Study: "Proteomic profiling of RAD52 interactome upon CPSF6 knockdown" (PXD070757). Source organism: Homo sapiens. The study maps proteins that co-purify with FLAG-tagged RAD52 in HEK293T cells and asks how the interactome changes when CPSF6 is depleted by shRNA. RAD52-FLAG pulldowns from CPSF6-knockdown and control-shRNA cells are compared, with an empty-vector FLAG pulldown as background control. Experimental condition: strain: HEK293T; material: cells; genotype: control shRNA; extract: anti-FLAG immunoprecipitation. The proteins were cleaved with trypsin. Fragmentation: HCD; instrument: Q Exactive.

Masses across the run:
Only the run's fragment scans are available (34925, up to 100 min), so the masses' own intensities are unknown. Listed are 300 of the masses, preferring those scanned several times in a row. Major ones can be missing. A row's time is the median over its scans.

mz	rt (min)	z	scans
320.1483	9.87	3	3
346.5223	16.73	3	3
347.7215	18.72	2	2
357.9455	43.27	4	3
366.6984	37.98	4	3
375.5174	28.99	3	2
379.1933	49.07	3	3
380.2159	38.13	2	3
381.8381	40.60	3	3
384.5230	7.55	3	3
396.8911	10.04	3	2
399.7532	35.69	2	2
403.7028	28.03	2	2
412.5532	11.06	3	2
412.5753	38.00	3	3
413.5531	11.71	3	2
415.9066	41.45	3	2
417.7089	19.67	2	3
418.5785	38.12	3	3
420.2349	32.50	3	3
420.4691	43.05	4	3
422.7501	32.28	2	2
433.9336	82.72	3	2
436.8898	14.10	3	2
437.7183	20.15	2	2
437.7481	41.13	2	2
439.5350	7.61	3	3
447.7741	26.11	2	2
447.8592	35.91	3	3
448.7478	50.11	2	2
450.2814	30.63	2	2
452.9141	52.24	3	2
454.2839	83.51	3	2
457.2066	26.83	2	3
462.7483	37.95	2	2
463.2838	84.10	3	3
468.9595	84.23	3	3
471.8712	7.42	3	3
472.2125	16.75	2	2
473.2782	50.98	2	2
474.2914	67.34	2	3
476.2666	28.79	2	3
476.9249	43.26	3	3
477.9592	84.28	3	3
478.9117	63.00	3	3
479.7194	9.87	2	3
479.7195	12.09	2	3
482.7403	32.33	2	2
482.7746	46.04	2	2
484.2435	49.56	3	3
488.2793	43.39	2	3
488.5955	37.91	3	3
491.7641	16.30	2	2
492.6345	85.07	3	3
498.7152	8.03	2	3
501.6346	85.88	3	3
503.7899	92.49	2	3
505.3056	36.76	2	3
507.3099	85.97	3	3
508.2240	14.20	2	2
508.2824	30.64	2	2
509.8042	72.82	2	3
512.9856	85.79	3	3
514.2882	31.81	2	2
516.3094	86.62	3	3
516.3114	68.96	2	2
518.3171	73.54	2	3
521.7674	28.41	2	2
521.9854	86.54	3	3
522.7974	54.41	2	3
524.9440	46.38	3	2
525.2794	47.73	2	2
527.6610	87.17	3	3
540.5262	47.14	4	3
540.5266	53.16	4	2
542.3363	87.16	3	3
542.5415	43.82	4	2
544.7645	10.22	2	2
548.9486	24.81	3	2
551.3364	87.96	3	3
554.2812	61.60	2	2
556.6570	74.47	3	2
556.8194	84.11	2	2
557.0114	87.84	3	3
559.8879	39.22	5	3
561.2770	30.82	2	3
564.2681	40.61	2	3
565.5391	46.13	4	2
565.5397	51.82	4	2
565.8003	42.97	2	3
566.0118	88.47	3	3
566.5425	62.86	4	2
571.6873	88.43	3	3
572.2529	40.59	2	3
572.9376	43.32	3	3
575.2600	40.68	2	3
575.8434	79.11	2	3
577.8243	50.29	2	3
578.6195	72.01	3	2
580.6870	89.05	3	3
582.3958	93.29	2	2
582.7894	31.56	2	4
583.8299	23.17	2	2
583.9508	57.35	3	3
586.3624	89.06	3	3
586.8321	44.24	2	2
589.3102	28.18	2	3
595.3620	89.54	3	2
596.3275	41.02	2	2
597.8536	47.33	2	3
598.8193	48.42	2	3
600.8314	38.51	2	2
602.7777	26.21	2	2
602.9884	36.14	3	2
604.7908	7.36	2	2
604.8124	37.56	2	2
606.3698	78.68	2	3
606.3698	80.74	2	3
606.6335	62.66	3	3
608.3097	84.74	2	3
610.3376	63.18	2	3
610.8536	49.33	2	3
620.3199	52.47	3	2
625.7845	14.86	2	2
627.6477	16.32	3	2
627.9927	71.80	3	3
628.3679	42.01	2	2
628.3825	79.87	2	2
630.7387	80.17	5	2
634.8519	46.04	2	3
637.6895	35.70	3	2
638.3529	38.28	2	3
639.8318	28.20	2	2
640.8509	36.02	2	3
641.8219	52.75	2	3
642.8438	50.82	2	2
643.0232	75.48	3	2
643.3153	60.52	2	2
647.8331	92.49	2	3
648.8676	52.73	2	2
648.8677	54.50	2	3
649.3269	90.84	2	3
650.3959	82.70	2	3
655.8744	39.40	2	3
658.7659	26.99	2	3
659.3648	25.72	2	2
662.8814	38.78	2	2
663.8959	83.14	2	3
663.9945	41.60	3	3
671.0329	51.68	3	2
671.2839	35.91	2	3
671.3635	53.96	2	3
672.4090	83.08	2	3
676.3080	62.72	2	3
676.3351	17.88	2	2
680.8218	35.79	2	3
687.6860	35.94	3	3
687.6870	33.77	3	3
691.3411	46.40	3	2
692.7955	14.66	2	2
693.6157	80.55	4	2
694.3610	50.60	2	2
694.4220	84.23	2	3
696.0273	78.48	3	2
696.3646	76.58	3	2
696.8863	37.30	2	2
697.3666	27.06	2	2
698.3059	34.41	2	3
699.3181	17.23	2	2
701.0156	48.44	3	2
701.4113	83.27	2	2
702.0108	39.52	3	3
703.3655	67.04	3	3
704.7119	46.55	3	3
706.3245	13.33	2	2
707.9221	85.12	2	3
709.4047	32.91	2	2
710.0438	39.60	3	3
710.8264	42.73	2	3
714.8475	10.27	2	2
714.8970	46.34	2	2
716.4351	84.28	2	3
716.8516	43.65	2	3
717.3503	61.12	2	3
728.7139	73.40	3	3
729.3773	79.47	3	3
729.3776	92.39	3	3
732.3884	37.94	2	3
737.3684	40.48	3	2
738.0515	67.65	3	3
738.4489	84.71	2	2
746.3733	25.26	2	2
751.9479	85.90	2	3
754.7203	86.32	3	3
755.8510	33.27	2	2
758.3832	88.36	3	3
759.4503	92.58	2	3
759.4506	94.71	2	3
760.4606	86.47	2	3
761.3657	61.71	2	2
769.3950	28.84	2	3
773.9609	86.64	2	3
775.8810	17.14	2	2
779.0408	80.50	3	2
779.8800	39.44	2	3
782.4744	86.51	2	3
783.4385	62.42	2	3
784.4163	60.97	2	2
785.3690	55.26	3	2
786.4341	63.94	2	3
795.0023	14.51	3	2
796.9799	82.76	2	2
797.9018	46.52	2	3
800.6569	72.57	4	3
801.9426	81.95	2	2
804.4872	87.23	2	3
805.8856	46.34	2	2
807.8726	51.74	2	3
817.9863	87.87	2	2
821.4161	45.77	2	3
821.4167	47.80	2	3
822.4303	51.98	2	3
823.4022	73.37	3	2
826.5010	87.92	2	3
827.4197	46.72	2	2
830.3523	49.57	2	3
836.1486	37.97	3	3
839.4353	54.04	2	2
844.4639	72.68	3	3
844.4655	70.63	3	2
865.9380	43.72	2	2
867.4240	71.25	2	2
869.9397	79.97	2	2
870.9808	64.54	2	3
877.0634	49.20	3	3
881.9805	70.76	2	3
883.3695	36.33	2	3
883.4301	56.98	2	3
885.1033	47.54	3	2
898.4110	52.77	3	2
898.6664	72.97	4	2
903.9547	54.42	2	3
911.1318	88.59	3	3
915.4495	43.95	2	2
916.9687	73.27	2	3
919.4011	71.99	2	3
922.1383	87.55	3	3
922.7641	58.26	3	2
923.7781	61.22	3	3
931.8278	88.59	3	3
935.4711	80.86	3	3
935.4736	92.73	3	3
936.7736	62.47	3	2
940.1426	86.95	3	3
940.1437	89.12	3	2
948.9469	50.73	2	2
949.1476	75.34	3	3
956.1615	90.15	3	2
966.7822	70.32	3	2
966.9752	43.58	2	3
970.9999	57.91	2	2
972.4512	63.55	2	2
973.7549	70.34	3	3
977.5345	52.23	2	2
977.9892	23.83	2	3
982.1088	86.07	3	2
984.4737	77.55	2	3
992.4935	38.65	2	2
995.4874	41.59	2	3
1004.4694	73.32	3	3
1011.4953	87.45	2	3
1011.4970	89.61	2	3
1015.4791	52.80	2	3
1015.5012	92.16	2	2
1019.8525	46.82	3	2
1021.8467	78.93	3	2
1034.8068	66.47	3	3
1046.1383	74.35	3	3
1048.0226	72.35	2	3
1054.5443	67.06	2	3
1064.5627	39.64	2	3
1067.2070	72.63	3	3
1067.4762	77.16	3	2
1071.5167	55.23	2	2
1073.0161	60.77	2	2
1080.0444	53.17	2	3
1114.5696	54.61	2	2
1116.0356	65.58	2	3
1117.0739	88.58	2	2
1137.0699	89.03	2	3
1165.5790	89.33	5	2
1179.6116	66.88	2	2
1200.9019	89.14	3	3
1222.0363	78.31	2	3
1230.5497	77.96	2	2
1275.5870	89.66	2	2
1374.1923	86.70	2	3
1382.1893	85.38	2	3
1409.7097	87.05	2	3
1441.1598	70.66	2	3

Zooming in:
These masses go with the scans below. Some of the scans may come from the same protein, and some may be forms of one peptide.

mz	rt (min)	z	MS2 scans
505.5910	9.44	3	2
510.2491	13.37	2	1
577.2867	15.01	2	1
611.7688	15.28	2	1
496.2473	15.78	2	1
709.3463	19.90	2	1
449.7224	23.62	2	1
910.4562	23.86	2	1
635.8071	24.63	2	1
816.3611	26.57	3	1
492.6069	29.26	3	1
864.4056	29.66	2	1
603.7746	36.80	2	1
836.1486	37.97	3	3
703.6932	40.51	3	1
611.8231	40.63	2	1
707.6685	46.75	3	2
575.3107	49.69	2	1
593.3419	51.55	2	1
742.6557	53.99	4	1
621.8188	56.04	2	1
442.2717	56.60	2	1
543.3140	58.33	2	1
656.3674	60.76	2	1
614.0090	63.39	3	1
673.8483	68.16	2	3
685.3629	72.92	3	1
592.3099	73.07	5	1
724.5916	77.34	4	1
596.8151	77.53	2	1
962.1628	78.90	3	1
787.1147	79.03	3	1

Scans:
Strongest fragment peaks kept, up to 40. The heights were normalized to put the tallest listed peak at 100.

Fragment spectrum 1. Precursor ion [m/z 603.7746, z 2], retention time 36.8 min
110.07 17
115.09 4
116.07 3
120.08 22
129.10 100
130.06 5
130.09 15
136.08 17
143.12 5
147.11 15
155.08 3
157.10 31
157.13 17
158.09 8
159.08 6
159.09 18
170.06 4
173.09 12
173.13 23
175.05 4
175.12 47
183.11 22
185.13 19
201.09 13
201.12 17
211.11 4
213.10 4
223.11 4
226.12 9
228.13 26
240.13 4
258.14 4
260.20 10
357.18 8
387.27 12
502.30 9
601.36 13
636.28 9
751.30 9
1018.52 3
Candidates, best first:
* (carb)-IAEVDC(cam)TAER	85%
Annotation:
mz,ion
129.10,a1
175.12,y1
157.10,b1
228.13,b2
201.09,int(AE)
173.09,int(TA)
751.30,y6
636.28,y5
357.18,b3
158.09,y1-NH3
155.08,int(TA-H2O)

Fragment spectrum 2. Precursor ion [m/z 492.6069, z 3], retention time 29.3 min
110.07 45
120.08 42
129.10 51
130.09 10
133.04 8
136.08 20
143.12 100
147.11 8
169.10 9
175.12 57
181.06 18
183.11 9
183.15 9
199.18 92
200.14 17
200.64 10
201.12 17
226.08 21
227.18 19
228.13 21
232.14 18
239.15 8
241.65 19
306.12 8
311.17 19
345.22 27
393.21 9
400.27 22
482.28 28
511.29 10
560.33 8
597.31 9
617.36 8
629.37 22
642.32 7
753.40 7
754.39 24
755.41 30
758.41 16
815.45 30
Candidates, best first:
* ENLVRPGIDHLGR	99%
Annotation:
mz,ion
175.12,y1
110.07,imm. H
482.28,y4
345.22,y3
226.08,b2-H2O
241.65,y4^2+
232.14,y2
597.31,y5
560.33,y10^2+

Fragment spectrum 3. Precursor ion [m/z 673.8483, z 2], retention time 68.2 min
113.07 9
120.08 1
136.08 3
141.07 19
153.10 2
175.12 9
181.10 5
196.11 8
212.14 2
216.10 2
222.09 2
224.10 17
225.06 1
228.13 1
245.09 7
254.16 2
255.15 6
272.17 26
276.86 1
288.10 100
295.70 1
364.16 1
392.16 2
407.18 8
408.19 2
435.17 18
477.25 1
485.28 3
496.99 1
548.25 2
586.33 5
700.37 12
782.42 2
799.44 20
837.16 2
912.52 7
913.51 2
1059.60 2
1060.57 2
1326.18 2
Candidates, best first:
* (carb)-PM(ox)FIVNTNVPR	90%
Annotation:
mz,ion
288.10,b2
272.17,y2
799.44,y7
141.07,b1
435.17,b3
224.10,b2-CH4SO
700.37,y6
113.07,a1
175.12,y1
407.18,a3
912.52,y8
255.15,y2-NH3
586.33,y5
485.28,y4
548.25,b4
1059.60,y9
216.10,int(NT)
782.42,y7-NH3
254.16,y2-H2O
120.08,imm. F

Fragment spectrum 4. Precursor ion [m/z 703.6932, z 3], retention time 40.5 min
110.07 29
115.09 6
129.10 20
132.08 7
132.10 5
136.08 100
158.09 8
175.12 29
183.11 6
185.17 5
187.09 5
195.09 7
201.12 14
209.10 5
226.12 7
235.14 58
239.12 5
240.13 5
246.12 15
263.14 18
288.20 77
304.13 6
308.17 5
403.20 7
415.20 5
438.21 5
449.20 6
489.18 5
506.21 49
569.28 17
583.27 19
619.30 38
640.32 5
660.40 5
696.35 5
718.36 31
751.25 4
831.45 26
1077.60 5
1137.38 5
Candidates, best first:
* VYGTVAHQDGHLLVLGGC(cam)GR	90%
Annotation:
mz,ion
136.08,imm. Y
235.14,a2
506.21,y5
619.30,y6
718.36,y7
175.12,y1
110.07,imm. H
831.45,y8
583.27,b11^2+
263.14,b2
201.12,int(TV)
158.09,y1-NH3
195.09,int(GH)
403.20,b4-H2O
183.11,int(TV-H2O)
449.20,y4
696.35,b13^2+
209.10,int(AH)
489.18,y5-NH3
308.17,int(VAH)

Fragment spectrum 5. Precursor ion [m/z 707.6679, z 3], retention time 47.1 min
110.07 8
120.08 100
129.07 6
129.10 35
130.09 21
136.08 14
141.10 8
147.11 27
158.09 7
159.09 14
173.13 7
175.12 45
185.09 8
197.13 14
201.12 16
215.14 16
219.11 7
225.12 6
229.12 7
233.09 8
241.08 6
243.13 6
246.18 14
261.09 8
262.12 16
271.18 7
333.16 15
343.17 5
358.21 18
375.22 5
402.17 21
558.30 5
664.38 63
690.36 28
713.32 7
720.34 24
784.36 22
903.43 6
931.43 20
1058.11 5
Candidates, best first:
* EGRPSGEAFVELESEEEVK	90%
Annotation:
mz,ion
120.08,imm. F
129.10,y1-H2O
147.11,y1
720.34,y6
784.36,b8
130.09,y1-NH3
931.43,b9
246.18,y2
713.32,b7
903.43,a9
343.17,b3
375.22,y3

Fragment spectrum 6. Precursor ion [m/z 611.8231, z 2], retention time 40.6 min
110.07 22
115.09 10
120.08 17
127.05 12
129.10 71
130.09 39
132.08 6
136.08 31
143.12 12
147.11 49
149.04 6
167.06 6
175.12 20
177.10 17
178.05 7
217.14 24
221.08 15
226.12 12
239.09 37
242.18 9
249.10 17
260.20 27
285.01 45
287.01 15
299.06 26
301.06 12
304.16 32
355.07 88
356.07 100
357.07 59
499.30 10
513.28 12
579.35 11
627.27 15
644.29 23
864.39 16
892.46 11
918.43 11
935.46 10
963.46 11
Candidates, best first:
* (carb)-RLSEDYGVLK	35%
Annotation:
mz,ion
129.10,y1-H2O
147.11,y1
130.09,y1-NH3
136.08,imm. Y
260.20,y2
644.29,b5
864.39,b7
627.27,b5-NH3
963.46,b8
579.35,y5
935.46,a8
242.18,y2-H2O

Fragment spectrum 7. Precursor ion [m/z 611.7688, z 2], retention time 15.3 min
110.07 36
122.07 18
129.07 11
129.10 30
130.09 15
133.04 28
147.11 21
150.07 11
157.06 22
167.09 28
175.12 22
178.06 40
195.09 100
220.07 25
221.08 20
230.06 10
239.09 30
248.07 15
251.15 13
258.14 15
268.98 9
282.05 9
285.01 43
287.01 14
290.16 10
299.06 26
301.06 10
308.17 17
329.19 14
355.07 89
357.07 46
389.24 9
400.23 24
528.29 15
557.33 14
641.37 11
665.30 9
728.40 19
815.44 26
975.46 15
Candidates, best first:
* C(cam)SC(cam)SSLQAGPR	99%
Annotation:
mz,ion
133.04,a1
815.44,y8
220.07,a2
400.23,y4
175.12,y1
728.40,y7
528.29,y5
975.46,y9
248.07,b2
329.19,y3
641.37,y6
230.06,b2-H2O
Further peaks fit a co-eluting peptide: GHLENNPALEK [z=2] - y1 147.11, b2 195.09, b3 308.17, y3 389.24, y5 557.33, b6 665.30

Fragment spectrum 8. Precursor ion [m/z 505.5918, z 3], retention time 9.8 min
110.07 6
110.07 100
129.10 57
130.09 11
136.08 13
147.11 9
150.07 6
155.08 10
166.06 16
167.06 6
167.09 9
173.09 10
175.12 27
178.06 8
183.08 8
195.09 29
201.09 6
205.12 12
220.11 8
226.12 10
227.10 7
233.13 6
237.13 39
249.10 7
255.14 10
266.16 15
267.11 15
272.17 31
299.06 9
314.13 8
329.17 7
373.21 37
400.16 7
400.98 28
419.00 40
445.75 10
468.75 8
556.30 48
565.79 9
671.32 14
Candidates, best first:
* EAALHGHKDFHPR	99%
Annotation:
mz,ion
110.07,imm. H
556.30,y4
272.17,y2
175.12,y1
671.32,y5
205.12,y3^2+
173.09,a2
255.14,y2-NH3
565.79,y9^2+
468.75,y7^2+
183.08,b2-H2O
400.16,int(DFH)
201.09,b2

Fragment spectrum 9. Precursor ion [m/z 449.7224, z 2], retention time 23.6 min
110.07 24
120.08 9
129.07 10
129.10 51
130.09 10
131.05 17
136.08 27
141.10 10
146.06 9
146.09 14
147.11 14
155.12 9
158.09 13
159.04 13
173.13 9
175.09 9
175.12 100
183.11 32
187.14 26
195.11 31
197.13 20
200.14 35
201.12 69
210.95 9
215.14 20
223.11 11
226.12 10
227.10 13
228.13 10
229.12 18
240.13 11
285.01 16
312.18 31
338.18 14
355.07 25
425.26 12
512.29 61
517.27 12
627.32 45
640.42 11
Candidates, best first:
* (carb)-DLDSLHR	90%
Annotation:
mz,ion
175.12,y1
512.29,y4
627.32,y5
312.18,y2
110.07,imm. H
131.05,a1
338.18,int(SLH)
158.09,y1-NH3
159.04,b1
425.26,y3

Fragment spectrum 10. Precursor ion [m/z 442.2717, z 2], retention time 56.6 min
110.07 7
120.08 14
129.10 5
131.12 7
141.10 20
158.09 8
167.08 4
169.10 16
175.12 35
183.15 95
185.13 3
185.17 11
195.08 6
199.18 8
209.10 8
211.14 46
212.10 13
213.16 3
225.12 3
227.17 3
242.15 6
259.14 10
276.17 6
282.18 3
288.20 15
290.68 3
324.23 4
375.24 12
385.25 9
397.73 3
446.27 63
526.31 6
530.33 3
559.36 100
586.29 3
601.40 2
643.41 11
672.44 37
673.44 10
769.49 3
Candidates, best first:
* (carb)-APIIAVTR	85%
Annotation:
mz,ion
559.36,y5
183.15,int(PI-CO)
446.27,y4
211.14,int(PI)
672.44,y6
175.12,y1
212.10,b2
375.24,y3
259.14,y2-NH3
385.25,y7^2+
199.18,int(II-CO)
158.09,y1-NH3
276.17,y2
324.23,int(PII)
185.13,int(IA)
227.17,int(II)
769.49,y7

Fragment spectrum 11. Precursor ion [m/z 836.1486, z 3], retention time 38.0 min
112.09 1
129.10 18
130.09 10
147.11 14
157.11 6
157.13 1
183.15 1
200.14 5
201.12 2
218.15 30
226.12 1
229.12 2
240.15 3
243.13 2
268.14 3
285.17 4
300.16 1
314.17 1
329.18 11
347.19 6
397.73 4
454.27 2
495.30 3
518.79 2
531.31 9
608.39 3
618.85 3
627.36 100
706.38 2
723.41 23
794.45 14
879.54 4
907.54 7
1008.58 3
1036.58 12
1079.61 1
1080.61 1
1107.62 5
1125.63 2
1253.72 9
Candidates, best first: unidentified

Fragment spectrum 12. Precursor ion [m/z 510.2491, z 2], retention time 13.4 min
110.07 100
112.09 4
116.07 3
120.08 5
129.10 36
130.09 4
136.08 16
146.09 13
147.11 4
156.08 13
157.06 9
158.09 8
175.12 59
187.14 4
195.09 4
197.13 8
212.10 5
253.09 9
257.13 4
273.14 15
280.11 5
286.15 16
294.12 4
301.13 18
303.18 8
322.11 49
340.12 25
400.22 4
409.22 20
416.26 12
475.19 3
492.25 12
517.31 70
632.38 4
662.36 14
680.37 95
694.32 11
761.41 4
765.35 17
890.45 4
Candidates, best first:
* SDHYTIQR	99%
Annotation:
mz,ion
110.07,imm. H
680.37,y5
517.31,y4
175.12,y1
322.11,b3-H2O
340.12,b3
409.22,y6^2+
301.13,int(HY)
286.15,y2-NH3
136.08,imm. Y
273.14,int(HY-CO)
662.36,y5-H2O
416.26,y3
253.09,int(DH)
158.09,y1-NH3
303.18,y2
400.22,y6-H2O^2+
112.09,imm. R-NH3

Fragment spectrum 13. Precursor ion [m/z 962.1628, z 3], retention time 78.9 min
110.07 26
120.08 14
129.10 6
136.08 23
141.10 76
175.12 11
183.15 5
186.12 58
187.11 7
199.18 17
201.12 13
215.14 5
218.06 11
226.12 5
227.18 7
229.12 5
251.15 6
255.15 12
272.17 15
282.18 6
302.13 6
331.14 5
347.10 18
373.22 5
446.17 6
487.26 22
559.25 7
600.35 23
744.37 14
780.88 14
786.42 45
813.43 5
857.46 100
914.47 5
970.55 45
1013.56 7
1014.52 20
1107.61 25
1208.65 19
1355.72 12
Candidates, best first:
* (cam)-KLGC(cam)EVLGVSVDSQFTHLAWINTPR	85%
Annotation:
mz,ion
857.46,b7
141.10,b2-H2O^2+
186.12,b1
786.42,y6
970.55,y8
110.07,imm. H
1107.61,y9
600.35,y5
487.26,y4
1014.52,b18^2+
1208.65,y10
347.10,int(GC(cam)E)
272.17,y2
120.08,imm. F
744.37,b6
201.12,int(EV-CO)
255.15,y2-NH3
1355.72,y11
175.12,y1
218.06,int(GC(cam))
1013.56,b9
187.11,int(VS)
282.18,b2-NH3
251.15,int(HL)
446.17,int(GC(cam)EV)
302.13,int(SVD)
914.47,b8
229.12,int(EV)
373.22,y3
331.14,int(LGC(cam))

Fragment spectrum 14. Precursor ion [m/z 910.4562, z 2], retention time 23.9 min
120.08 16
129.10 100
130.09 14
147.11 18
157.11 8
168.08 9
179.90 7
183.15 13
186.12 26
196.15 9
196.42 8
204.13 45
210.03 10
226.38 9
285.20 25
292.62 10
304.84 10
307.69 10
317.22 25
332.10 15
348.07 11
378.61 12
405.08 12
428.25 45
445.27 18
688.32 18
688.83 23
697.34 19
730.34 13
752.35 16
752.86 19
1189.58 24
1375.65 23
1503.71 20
Candidates, best first:
* RKPLFC(cam)GNSEADQLGK	90%
Annotation:
mz,ion
129.10,y1-H2O
428.25,y4-NH3
204.13,y2
186.12,y2-H2O
285.20,b2
317.22,y3
1189.58,b10
1375.65,b12
688.83,b12^2+ M+1
1503.71,b13
752.86,b13^2+ M+1
147.11,y1
688.32,b12^2+
445.27,y4
752.35,b13^2+
120.08,imm. F
332.10,int(C(cam)GN)
130.09,y1-NH3

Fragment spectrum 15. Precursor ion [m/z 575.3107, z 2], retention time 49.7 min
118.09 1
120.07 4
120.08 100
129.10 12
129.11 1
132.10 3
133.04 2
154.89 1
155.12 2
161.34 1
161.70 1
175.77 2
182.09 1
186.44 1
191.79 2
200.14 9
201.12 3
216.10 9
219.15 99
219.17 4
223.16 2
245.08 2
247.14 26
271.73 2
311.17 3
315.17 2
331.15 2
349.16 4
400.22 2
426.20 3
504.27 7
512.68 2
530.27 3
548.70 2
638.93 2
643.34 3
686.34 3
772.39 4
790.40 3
Candidates, best first:
* FVLSQAKDEL	90%
Annotation:
mz,ion
120.08,imm. F
219.15,a2
247.14,b2
216.10,int(SQ)
200.14,int(AK)
504.27,y4
772.39,y7-H2O
132.10,y1
790.40,y7
201.12,int(LS)
686.34,y6-NH3
400.22,int(LSQA)
315.17,int(AKD)
245.08,int(DE)

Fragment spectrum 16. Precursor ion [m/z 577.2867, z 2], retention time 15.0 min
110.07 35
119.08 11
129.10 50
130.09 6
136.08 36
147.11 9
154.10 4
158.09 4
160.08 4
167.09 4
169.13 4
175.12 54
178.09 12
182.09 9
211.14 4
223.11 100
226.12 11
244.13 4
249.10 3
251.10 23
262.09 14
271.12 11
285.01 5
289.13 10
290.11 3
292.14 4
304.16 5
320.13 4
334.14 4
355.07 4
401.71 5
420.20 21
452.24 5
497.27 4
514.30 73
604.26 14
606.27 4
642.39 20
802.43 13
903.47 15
Candidates, best first:
* SYTC(cam)KPLER	99%
Annotation:
mz,ion
223.11,a2
514.30,y4
175.12,y1
136.08,imm. Y
251.10,b2
642.39,y5
903.47,y7
262.09,int(TC(cam))
802.43,y6
289.13,int(C(cam)K)
401.71,y6^2+
304.16,y2
452.24,y7^2+
158.09,y1-NH3
497.27,y4-NH3
334.14,b3-H2O
211.14,int(PL)

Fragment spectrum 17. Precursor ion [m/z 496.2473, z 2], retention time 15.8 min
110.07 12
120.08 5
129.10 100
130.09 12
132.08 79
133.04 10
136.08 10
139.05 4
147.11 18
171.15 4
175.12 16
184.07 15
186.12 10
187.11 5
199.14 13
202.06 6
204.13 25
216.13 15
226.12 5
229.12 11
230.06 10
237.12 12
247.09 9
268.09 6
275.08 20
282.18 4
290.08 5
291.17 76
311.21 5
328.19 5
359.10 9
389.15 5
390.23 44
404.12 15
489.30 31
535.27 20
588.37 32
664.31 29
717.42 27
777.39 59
Candidates, best first:
* (cam)-GC(cam)EVVVSGK	90%
Annotation:
mz,ion
129.10,y1-H2O
291.17,y3
390.23,y4
588.37,y6
489.30,y5
717.42,y7
204.13,y2
275.08,b2
147.11,y1
404.12,b3
130.09,y1-NH3
133.04,imm. C(cam)
186.12,y2-H2O
247.09,a2
328.19,int(EVV)
389.15,int(C(cam)EV)
187.11,y2-NH3

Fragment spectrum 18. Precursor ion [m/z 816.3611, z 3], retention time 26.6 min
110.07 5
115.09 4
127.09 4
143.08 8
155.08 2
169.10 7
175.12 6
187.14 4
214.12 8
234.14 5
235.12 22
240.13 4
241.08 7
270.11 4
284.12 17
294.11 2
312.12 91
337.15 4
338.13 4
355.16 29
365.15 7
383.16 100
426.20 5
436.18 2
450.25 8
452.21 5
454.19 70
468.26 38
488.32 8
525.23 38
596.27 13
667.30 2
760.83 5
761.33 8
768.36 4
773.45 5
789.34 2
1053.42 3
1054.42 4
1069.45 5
Candidates, best first:
* QAEAAAAAADGPPAADGEDGQDPHSK	50%
* AQEAAAAAADGPPAADGEDGQDPHSK	10%
These differ by one swap of neighbours.
Annotation, assuming the first:
mz,ion
383.16,b4-NH3
312.12,b3-NH3
454.19,b5-NH3
468.26,y4
525.23,b6-NH3
355.16,int(PAAD)
235.12,int(PH)
596.27,b7-NH3
450.25,y4-H2O
214.12,int(AAA)
143.08,int(AA)
761.33,y15^2+ M+1
169.10,int(PA)
234.14,y2
452.21,int(PPAAD)
760.83,y15^2+
110.07,imm. H
1069.45,y10
115.09,int(AA-CO)
127.09,int(GP-CO)
240.13,int(PAA)
768.36,y7
270.11,int(DGP)
155.08,int(GP)
667.30,b8-NH3
789.34,y16^2+

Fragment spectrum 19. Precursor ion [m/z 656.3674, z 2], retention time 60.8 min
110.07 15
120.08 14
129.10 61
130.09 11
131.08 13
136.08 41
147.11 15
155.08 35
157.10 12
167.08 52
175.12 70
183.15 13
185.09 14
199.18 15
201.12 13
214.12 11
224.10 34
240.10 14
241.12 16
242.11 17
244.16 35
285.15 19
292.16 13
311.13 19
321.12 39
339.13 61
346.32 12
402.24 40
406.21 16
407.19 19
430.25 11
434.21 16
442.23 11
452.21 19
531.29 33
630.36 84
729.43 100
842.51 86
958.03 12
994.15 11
Candidates, best first:
* DGPSLLVVEQVR	99%
Annotation:
mz,ion
729.43,y6
842.51,y7
630.36,y5
175.12,y1
339.13,b4-H2O
167.08,int(PS-H2O)
402.24,y3
155.08,int(GP)
531.29,y4
452.21,b5-H2O
242.11,a3
185.09,int(PS)
201.12,int(SL)
157.10,int(PS-CO)

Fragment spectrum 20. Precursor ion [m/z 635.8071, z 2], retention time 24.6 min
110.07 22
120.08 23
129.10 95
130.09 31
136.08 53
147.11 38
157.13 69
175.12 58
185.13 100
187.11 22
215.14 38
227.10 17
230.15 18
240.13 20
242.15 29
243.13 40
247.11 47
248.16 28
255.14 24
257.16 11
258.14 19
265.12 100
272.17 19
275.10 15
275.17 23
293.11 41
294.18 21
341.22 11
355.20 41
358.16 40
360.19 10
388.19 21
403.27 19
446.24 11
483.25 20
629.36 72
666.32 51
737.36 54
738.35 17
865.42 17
Candidates, best first:
* EYIQAGYSSPR	99%
Annotation:
mz,ion
265.12,a2
175.12,y1
737.36,y7
136.08,imm. Y
666.32,y6
293.11,b2
255.14,y2-NH3
388.19,b3-H2O
272.17,y2
865.42,y8
275.10,b2-H2O
446.24,y4

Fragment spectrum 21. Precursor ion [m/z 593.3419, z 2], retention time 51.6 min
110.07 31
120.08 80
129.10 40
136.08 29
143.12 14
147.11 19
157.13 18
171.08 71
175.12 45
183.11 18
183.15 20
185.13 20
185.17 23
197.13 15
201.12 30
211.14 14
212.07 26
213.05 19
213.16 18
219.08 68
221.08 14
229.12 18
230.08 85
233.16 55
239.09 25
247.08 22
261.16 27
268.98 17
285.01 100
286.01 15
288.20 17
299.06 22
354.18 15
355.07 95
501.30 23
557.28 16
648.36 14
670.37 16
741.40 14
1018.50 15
Candidates, best first:
* FILAALSASHR	99%
Annotation:
mz,ion
120.08,imm. F
233.16,a2
175.12,y1
110.07,imm. H
261.16,b2
557.28,y5
670.37,y6
741.40,y7

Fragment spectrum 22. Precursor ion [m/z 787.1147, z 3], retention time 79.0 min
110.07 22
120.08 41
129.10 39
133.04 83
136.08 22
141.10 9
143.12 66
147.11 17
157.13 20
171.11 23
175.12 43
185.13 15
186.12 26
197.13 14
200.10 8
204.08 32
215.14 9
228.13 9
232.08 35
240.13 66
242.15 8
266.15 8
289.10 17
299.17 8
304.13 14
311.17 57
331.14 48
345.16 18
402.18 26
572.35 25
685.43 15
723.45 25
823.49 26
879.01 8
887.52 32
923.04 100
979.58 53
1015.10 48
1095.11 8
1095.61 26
Candidates, best first:
* GLC(cam)AIAQAESLRYKLLGGLAVR	90%
Annotation:
mz,ion
923.04,y17^2+
133.04,imm. C(cam)
143.12,a2
979.58,y18^2+
331.14,b3
1015.10,y19^2+
175.12,y1
232.08,int(C(cam)A)
204.08,int(C(cam)A-CO)
887.52,y16^2+
402.18,b4
823.49,y15^2+
572.35,y6
723.45,y13^2+
171.11,b2
136.08,imm. Y
157.13,int(AI-CO)
345.16,int(LC(cam)A)
685.43,y7
185.13,int(AI)
228.13,int(LGG)
299.17,int(GGLA)
1095.11,y20^2+
200.10,int(AQ)
242.15,int(GLA)
879.01,y16-NH3^2+

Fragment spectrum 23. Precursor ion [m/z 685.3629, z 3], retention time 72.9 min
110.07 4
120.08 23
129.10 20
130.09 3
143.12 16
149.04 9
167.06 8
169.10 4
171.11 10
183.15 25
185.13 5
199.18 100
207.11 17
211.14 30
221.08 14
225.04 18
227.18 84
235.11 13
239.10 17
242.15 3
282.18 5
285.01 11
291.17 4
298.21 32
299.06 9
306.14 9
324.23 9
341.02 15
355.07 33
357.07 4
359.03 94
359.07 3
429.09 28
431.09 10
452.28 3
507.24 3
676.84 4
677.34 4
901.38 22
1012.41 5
Candidates, best first:
* ILAVSFAPLIQPC(cam)HSESGK	90%
Annotation:
mz,ion
199.18,a2
227.18,b2
298.21,b3
120.08,imm. F
901.38,y8
129.10,y1-H2O
306.14,int(SFA)
324.23,int(PLI)
282.18,int(APL)
1012.41,y9-NH3
677.34,y12^2+ M+1
291.17,y3
676.84,y12^2+
110.07,imm. H
507.24,y5
452.28,int(PLIQ)
130.09,y1-NH3

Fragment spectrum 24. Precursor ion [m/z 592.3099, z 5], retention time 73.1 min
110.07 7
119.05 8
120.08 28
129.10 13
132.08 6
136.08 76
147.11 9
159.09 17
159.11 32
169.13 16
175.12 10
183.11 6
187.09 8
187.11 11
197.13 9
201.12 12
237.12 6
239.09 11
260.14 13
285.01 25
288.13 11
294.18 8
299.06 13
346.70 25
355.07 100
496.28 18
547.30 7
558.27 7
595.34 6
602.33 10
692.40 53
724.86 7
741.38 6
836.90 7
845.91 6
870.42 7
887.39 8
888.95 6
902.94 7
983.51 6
Candidates, best first:
* ILQAC(cam)GGHSLGAYSVSSGIQLIREDVAR	55%
Annotation:
mz,ion
136.08,imm. Y
175.12,y1
110.07,imm. H

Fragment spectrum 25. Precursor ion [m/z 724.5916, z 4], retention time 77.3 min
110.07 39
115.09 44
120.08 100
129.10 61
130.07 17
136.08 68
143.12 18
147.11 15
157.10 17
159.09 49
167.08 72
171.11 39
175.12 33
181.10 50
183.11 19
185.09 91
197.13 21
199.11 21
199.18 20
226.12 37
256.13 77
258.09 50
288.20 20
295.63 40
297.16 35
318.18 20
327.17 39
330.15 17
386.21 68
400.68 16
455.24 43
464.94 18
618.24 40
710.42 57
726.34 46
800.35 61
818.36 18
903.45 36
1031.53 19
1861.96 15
Candidates, best first:
* RDC(cam)WLSLPSMPTPC(cam)YGASTFLHGNK	90%
Annotation:
mz,ion
120.08,imm. F
136.08,imm. Y
800.35,b6-H2O
129.10,y1-H2O
159.09,imm. W
726.34,y13^2+
455.24,y4
618.24,b4
110.07,imm. H
318.18,y3
1031.53,y10
818.36,b6
330.15,int(MPT)
400.68,b6-H2O^2+
147.11,y1

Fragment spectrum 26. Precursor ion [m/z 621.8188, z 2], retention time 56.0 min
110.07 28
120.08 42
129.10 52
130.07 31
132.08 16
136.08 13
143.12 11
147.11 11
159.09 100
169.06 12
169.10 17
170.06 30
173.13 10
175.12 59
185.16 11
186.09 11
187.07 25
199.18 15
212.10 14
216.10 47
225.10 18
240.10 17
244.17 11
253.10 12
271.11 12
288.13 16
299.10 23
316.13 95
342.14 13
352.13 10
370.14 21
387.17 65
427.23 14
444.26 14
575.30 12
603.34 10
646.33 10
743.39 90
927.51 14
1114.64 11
Candidates, best first:
* WEALPAMPTAR	99%
Annotation:
mz,ion
159.09,imm. W
316.13,b2
743.39,y7
387.17,b3
175.12,y1
169.10,int(PA)
288.13,a2
927.51,y9
427.23,y4-NH3
444.26,y4
575.30,y5
646.33,y6

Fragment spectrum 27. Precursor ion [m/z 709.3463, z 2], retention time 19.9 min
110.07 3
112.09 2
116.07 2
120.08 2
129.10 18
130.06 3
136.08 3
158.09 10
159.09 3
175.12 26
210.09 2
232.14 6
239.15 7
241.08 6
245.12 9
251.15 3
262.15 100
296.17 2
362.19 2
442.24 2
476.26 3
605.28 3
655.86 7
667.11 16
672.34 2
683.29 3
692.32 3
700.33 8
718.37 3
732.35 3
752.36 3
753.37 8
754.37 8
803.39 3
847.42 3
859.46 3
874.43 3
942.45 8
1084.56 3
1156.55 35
Candidates, best first:
* (cam)-VREEEIEVDSR	70%
Annotation:
mz,ion
262.15,y2
1156.55,b9
175.12,y1
129.10,a1
158.09,y1-NH3
245.12,y2-NH3
700.33,b5
942.45,b7
476.26,y4
683.29,b5-NH3
605.28,y5
718.37,y6
847.42,y7
112.09,imm. R-NH3
442.24,b3
296.17,b2-NH3

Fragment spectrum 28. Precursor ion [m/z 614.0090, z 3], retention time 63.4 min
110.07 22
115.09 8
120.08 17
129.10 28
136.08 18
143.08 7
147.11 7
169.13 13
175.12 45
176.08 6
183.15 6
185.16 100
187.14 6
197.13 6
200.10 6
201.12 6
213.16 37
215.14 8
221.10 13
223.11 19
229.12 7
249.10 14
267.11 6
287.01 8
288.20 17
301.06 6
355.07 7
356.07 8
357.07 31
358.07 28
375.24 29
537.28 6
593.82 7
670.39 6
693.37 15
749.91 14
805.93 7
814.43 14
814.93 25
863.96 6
Candidates, best first:
* IVELAQLGIRPC(cam)DISR	99%
Annotation:
mz,ion
185.16,a2
175.12,y1
213.16,b2
375.24,y3
814.93,y14^2+ M+1
693.37,y12^2+
749.91,y13^2+
814.43,y14^2+
229.12,int(VE)
593.82,y10^2+
805.93,y14-NH3^2+
200.10,int(AQ)
201.12,int(IS)
537.28,y9^2+
863.96,y15^2+

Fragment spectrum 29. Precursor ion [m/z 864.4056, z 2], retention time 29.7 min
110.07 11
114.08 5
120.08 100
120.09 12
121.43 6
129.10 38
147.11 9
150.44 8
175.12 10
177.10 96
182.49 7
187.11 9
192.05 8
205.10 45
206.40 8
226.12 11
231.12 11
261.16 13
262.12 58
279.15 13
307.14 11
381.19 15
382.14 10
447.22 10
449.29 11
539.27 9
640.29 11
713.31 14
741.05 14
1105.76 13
Candidates, best first:
* GFGFVSYEKHEDANK	90%
Annotation:
mz,ion
120.08,imm. F
177.10,a2
262.12,b3
205.10,b2
129.10,y1-H2O
713.31,y6
261.16,y2
110.07,imm. H
447.22,y4
187.11,int(VS)
147.11,y1

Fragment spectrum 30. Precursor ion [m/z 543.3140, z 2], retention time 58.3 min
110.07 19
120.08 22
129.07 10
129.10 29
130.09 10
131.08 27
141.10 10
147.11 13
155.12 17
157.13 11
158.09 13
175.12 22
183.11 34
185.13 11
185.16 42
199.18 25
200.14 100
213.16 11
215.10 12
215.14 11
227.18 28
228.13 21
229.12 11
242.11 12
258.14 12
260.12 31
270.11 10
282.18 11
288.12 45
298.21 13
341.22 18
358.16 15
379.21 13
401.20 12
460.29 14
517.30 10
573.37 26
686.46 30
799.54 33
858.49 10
Candidates, best first:
* NLLLDELQK	98%
Annotation:
mz,ion
200.14,a2
129.10,y1-H2O
228.13,b2
341.22,b3
358.16,int(LDE)
147.11,y1
258.14,y2-NH3
858.49,y7
130.09,y1-NH3
517.30,y4

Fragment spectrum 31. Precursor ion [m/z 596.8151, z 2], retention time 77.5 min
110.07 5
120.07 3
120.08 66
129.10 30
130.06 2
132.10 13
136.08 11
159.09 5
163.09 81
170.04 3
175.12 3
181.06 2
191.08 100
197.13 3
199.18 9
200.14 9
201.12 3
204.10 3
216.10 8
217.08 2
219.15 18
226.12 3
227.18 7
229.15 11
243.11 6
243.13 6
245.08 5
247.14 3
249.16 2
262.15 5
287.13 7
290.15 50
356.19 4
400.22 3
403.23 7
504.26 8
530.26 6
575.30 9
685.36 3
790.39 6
Against scan 15, the neutral mass is about 43.01 Da heavier. The peaks in common include scan 15's y1, y4 and y7. Shifted by that mass: scan 15's b2 to 290.15.
Candidates, best first:
* (carb)-FVLSQAKDEL	90%
Annotation:
mz,ion
191.08,b1
163.09,a1
120.08,imm. F
290.15,b2
132.10,y1
575.30,y5
200.14,int(AK)
504.26,y4
216.10,int(SQ)
287.13,int(SQA)
403.23,b3
243.13,y2-H2O
790.39,y7
245.08,int(DE)
262.15,a2
400.22,int(LSQA)
201.12,int(LS)
217.08,int(DE-CO)

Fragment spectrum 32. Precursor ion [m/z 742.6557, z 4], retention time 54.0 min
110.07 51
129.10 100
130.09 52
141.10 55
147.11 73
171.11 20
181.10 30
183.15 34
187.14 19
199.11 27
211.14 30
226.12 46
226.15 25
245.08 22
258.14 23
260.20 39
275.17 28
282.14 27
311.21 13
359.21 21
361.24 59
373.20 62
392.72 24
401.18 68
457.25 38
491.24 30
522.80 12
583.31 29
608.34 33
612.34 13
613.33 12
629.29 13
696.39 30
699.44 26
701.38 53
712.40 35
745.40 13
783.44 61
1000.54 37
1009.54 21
Candidates, best first:
* (cam)-KPLPDHVSIVEPKDEILPTTPISEQK	20%
* KPLPDH(cam)VSIVEPKDEILPTTPISEQK	10%
* KPLPD(cam)HVSIVEPKDEILPTTPISEQK	5%
Too few site-determining ions to place the modification firmly.
Annotation, assuming the first:
mz,ion
129.10,y1-H2O
147.11,y1
373.20,b6^2+
701.38,y6
130.09,y1-NH3
110.07,imm. H
457.25,b12^3+
1000.54,y9
608.34,b5
696.39,int(PKDEIL)
491.24,y4
583.31,int(PKDEI)
275.17,y2
392.72,y7-H2O^2+
258.14,y2-NH3
745.40,b6
522.80,b9^2+

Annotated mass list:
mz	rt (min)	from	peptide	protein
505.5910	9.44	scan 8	EAALHGHKDFHPR	RAB34
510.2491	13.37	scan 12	SDHYTIQR	PALLD
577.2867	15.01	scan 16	SYTC(cam)KPLER	SFXN4
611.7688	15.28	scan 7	C(cam)SC(cam)SSLQAGPR	KLHDC8B
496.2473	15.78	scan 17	(cam)-GC(cam)EVVVSGK	RPS3
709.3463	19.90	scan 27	(cam)-VREEEIEVDSR (uncertain)	NOLC1, if the peptide is right
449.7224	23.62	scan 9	(carb)-DLDSLHR	TXNDC5
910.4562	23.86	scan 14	RKPLFC(cam)GNSEADQLGK	CDK4
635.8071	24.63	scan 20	EYIQAGYSSPR	JMJD4
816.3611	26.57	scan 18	QAEAAAAAADGPPAADGEDGQDPHSK (only a guess)	-
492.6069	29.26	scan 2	ENLVRPGIDHLGR	SCAF8
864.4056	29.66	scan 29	GFGFVSYEKHEDANK	PABPC4
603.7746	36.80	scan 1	(carb)-IAEVDC(cam)TAER	TXNDC5
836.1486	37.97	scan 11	unlabelled	-
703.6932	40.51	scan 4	VYGTVAHQDGHLLVLGGC(cam)GR	KLHDC8B
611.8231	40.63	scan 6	(carb)-RLSEDYGVLK (only a guess)	PRDX2, if the peptide is right
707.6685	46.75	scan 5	EGRPSGEAFVELESEEEVK	HNRNPH2
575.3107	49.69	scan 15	FVLSQAKDEL	TXNDC5
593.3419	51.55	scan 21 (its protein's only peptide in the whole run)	FILAALSASHR	HECA (rests on one peptide)
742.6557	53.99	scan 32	(cam)-KPLPDHVSIVEPKDEILPTTPISEQK (only a guess)	RPS3, if the peptide is right
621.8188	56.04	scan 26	WEALPAMPTAR	KLHDC8B
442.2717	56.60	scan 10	(carb)-APIIAVTR	PKM
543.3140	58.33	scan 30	NLLLDELQK	NSUN6
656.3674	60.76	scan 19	DGPSLLVVEQVR	LRRC47
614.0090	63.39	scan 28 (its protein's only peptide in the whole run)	IVELAQLGIRPC(cam)DISR	PAX1 (or a close relative) (rests on one peptide)
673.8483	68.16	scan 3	(carb)-PM(ox)FIVNTNVPR	MIF
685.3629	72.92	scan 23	ILAVSFAPLIQPC(cam)HSESGK	PCMTD2
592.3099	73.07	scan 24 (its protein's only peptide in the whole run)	ILQAC(cam)GGHSLGAYSVSSGIQLIREDVAR (uncertain)	GPT, if the peptide is right (rests on one peptide)
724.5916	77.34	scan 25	RDC(cam)WLSLPSMPTPC(cam)YGASTFLHGNK	KLHDC8B
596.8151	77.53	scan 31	(carb)-FVLSQAKDEL	TXNDC5
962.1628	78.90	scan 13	(cam)-KLGC(cam)EVLGVSVDSQFTHLAWINTPR	PRDX2
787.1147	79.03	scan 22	GLC(cam)AIAQAESLRYKLLGGLAVR	RPS3

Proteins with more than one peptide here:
- Scans 1, 9, 15 and 31: 3 peptides of Thioredoxin domain-containing protein 5 (TXNDC5, Q8NBS9). These scans cover residues 376-385 and 416-432 of its 432 residues.
- Scans 4, 7, 25 and 26: 4 peptides of Kelch domain-containing protein 8B (KLHDC8B, Q8IXV7). These scans cover residues 22-41, 152-176 and 309-330 of its 354 residues.
- Scans 17 and 22: 2 peptides of Small ribosomal subunit protein uS3 (RPS3, P23396). These scans cover residues 95-116 and 133-141 of its 243 residues. Scan 32 may belong here too.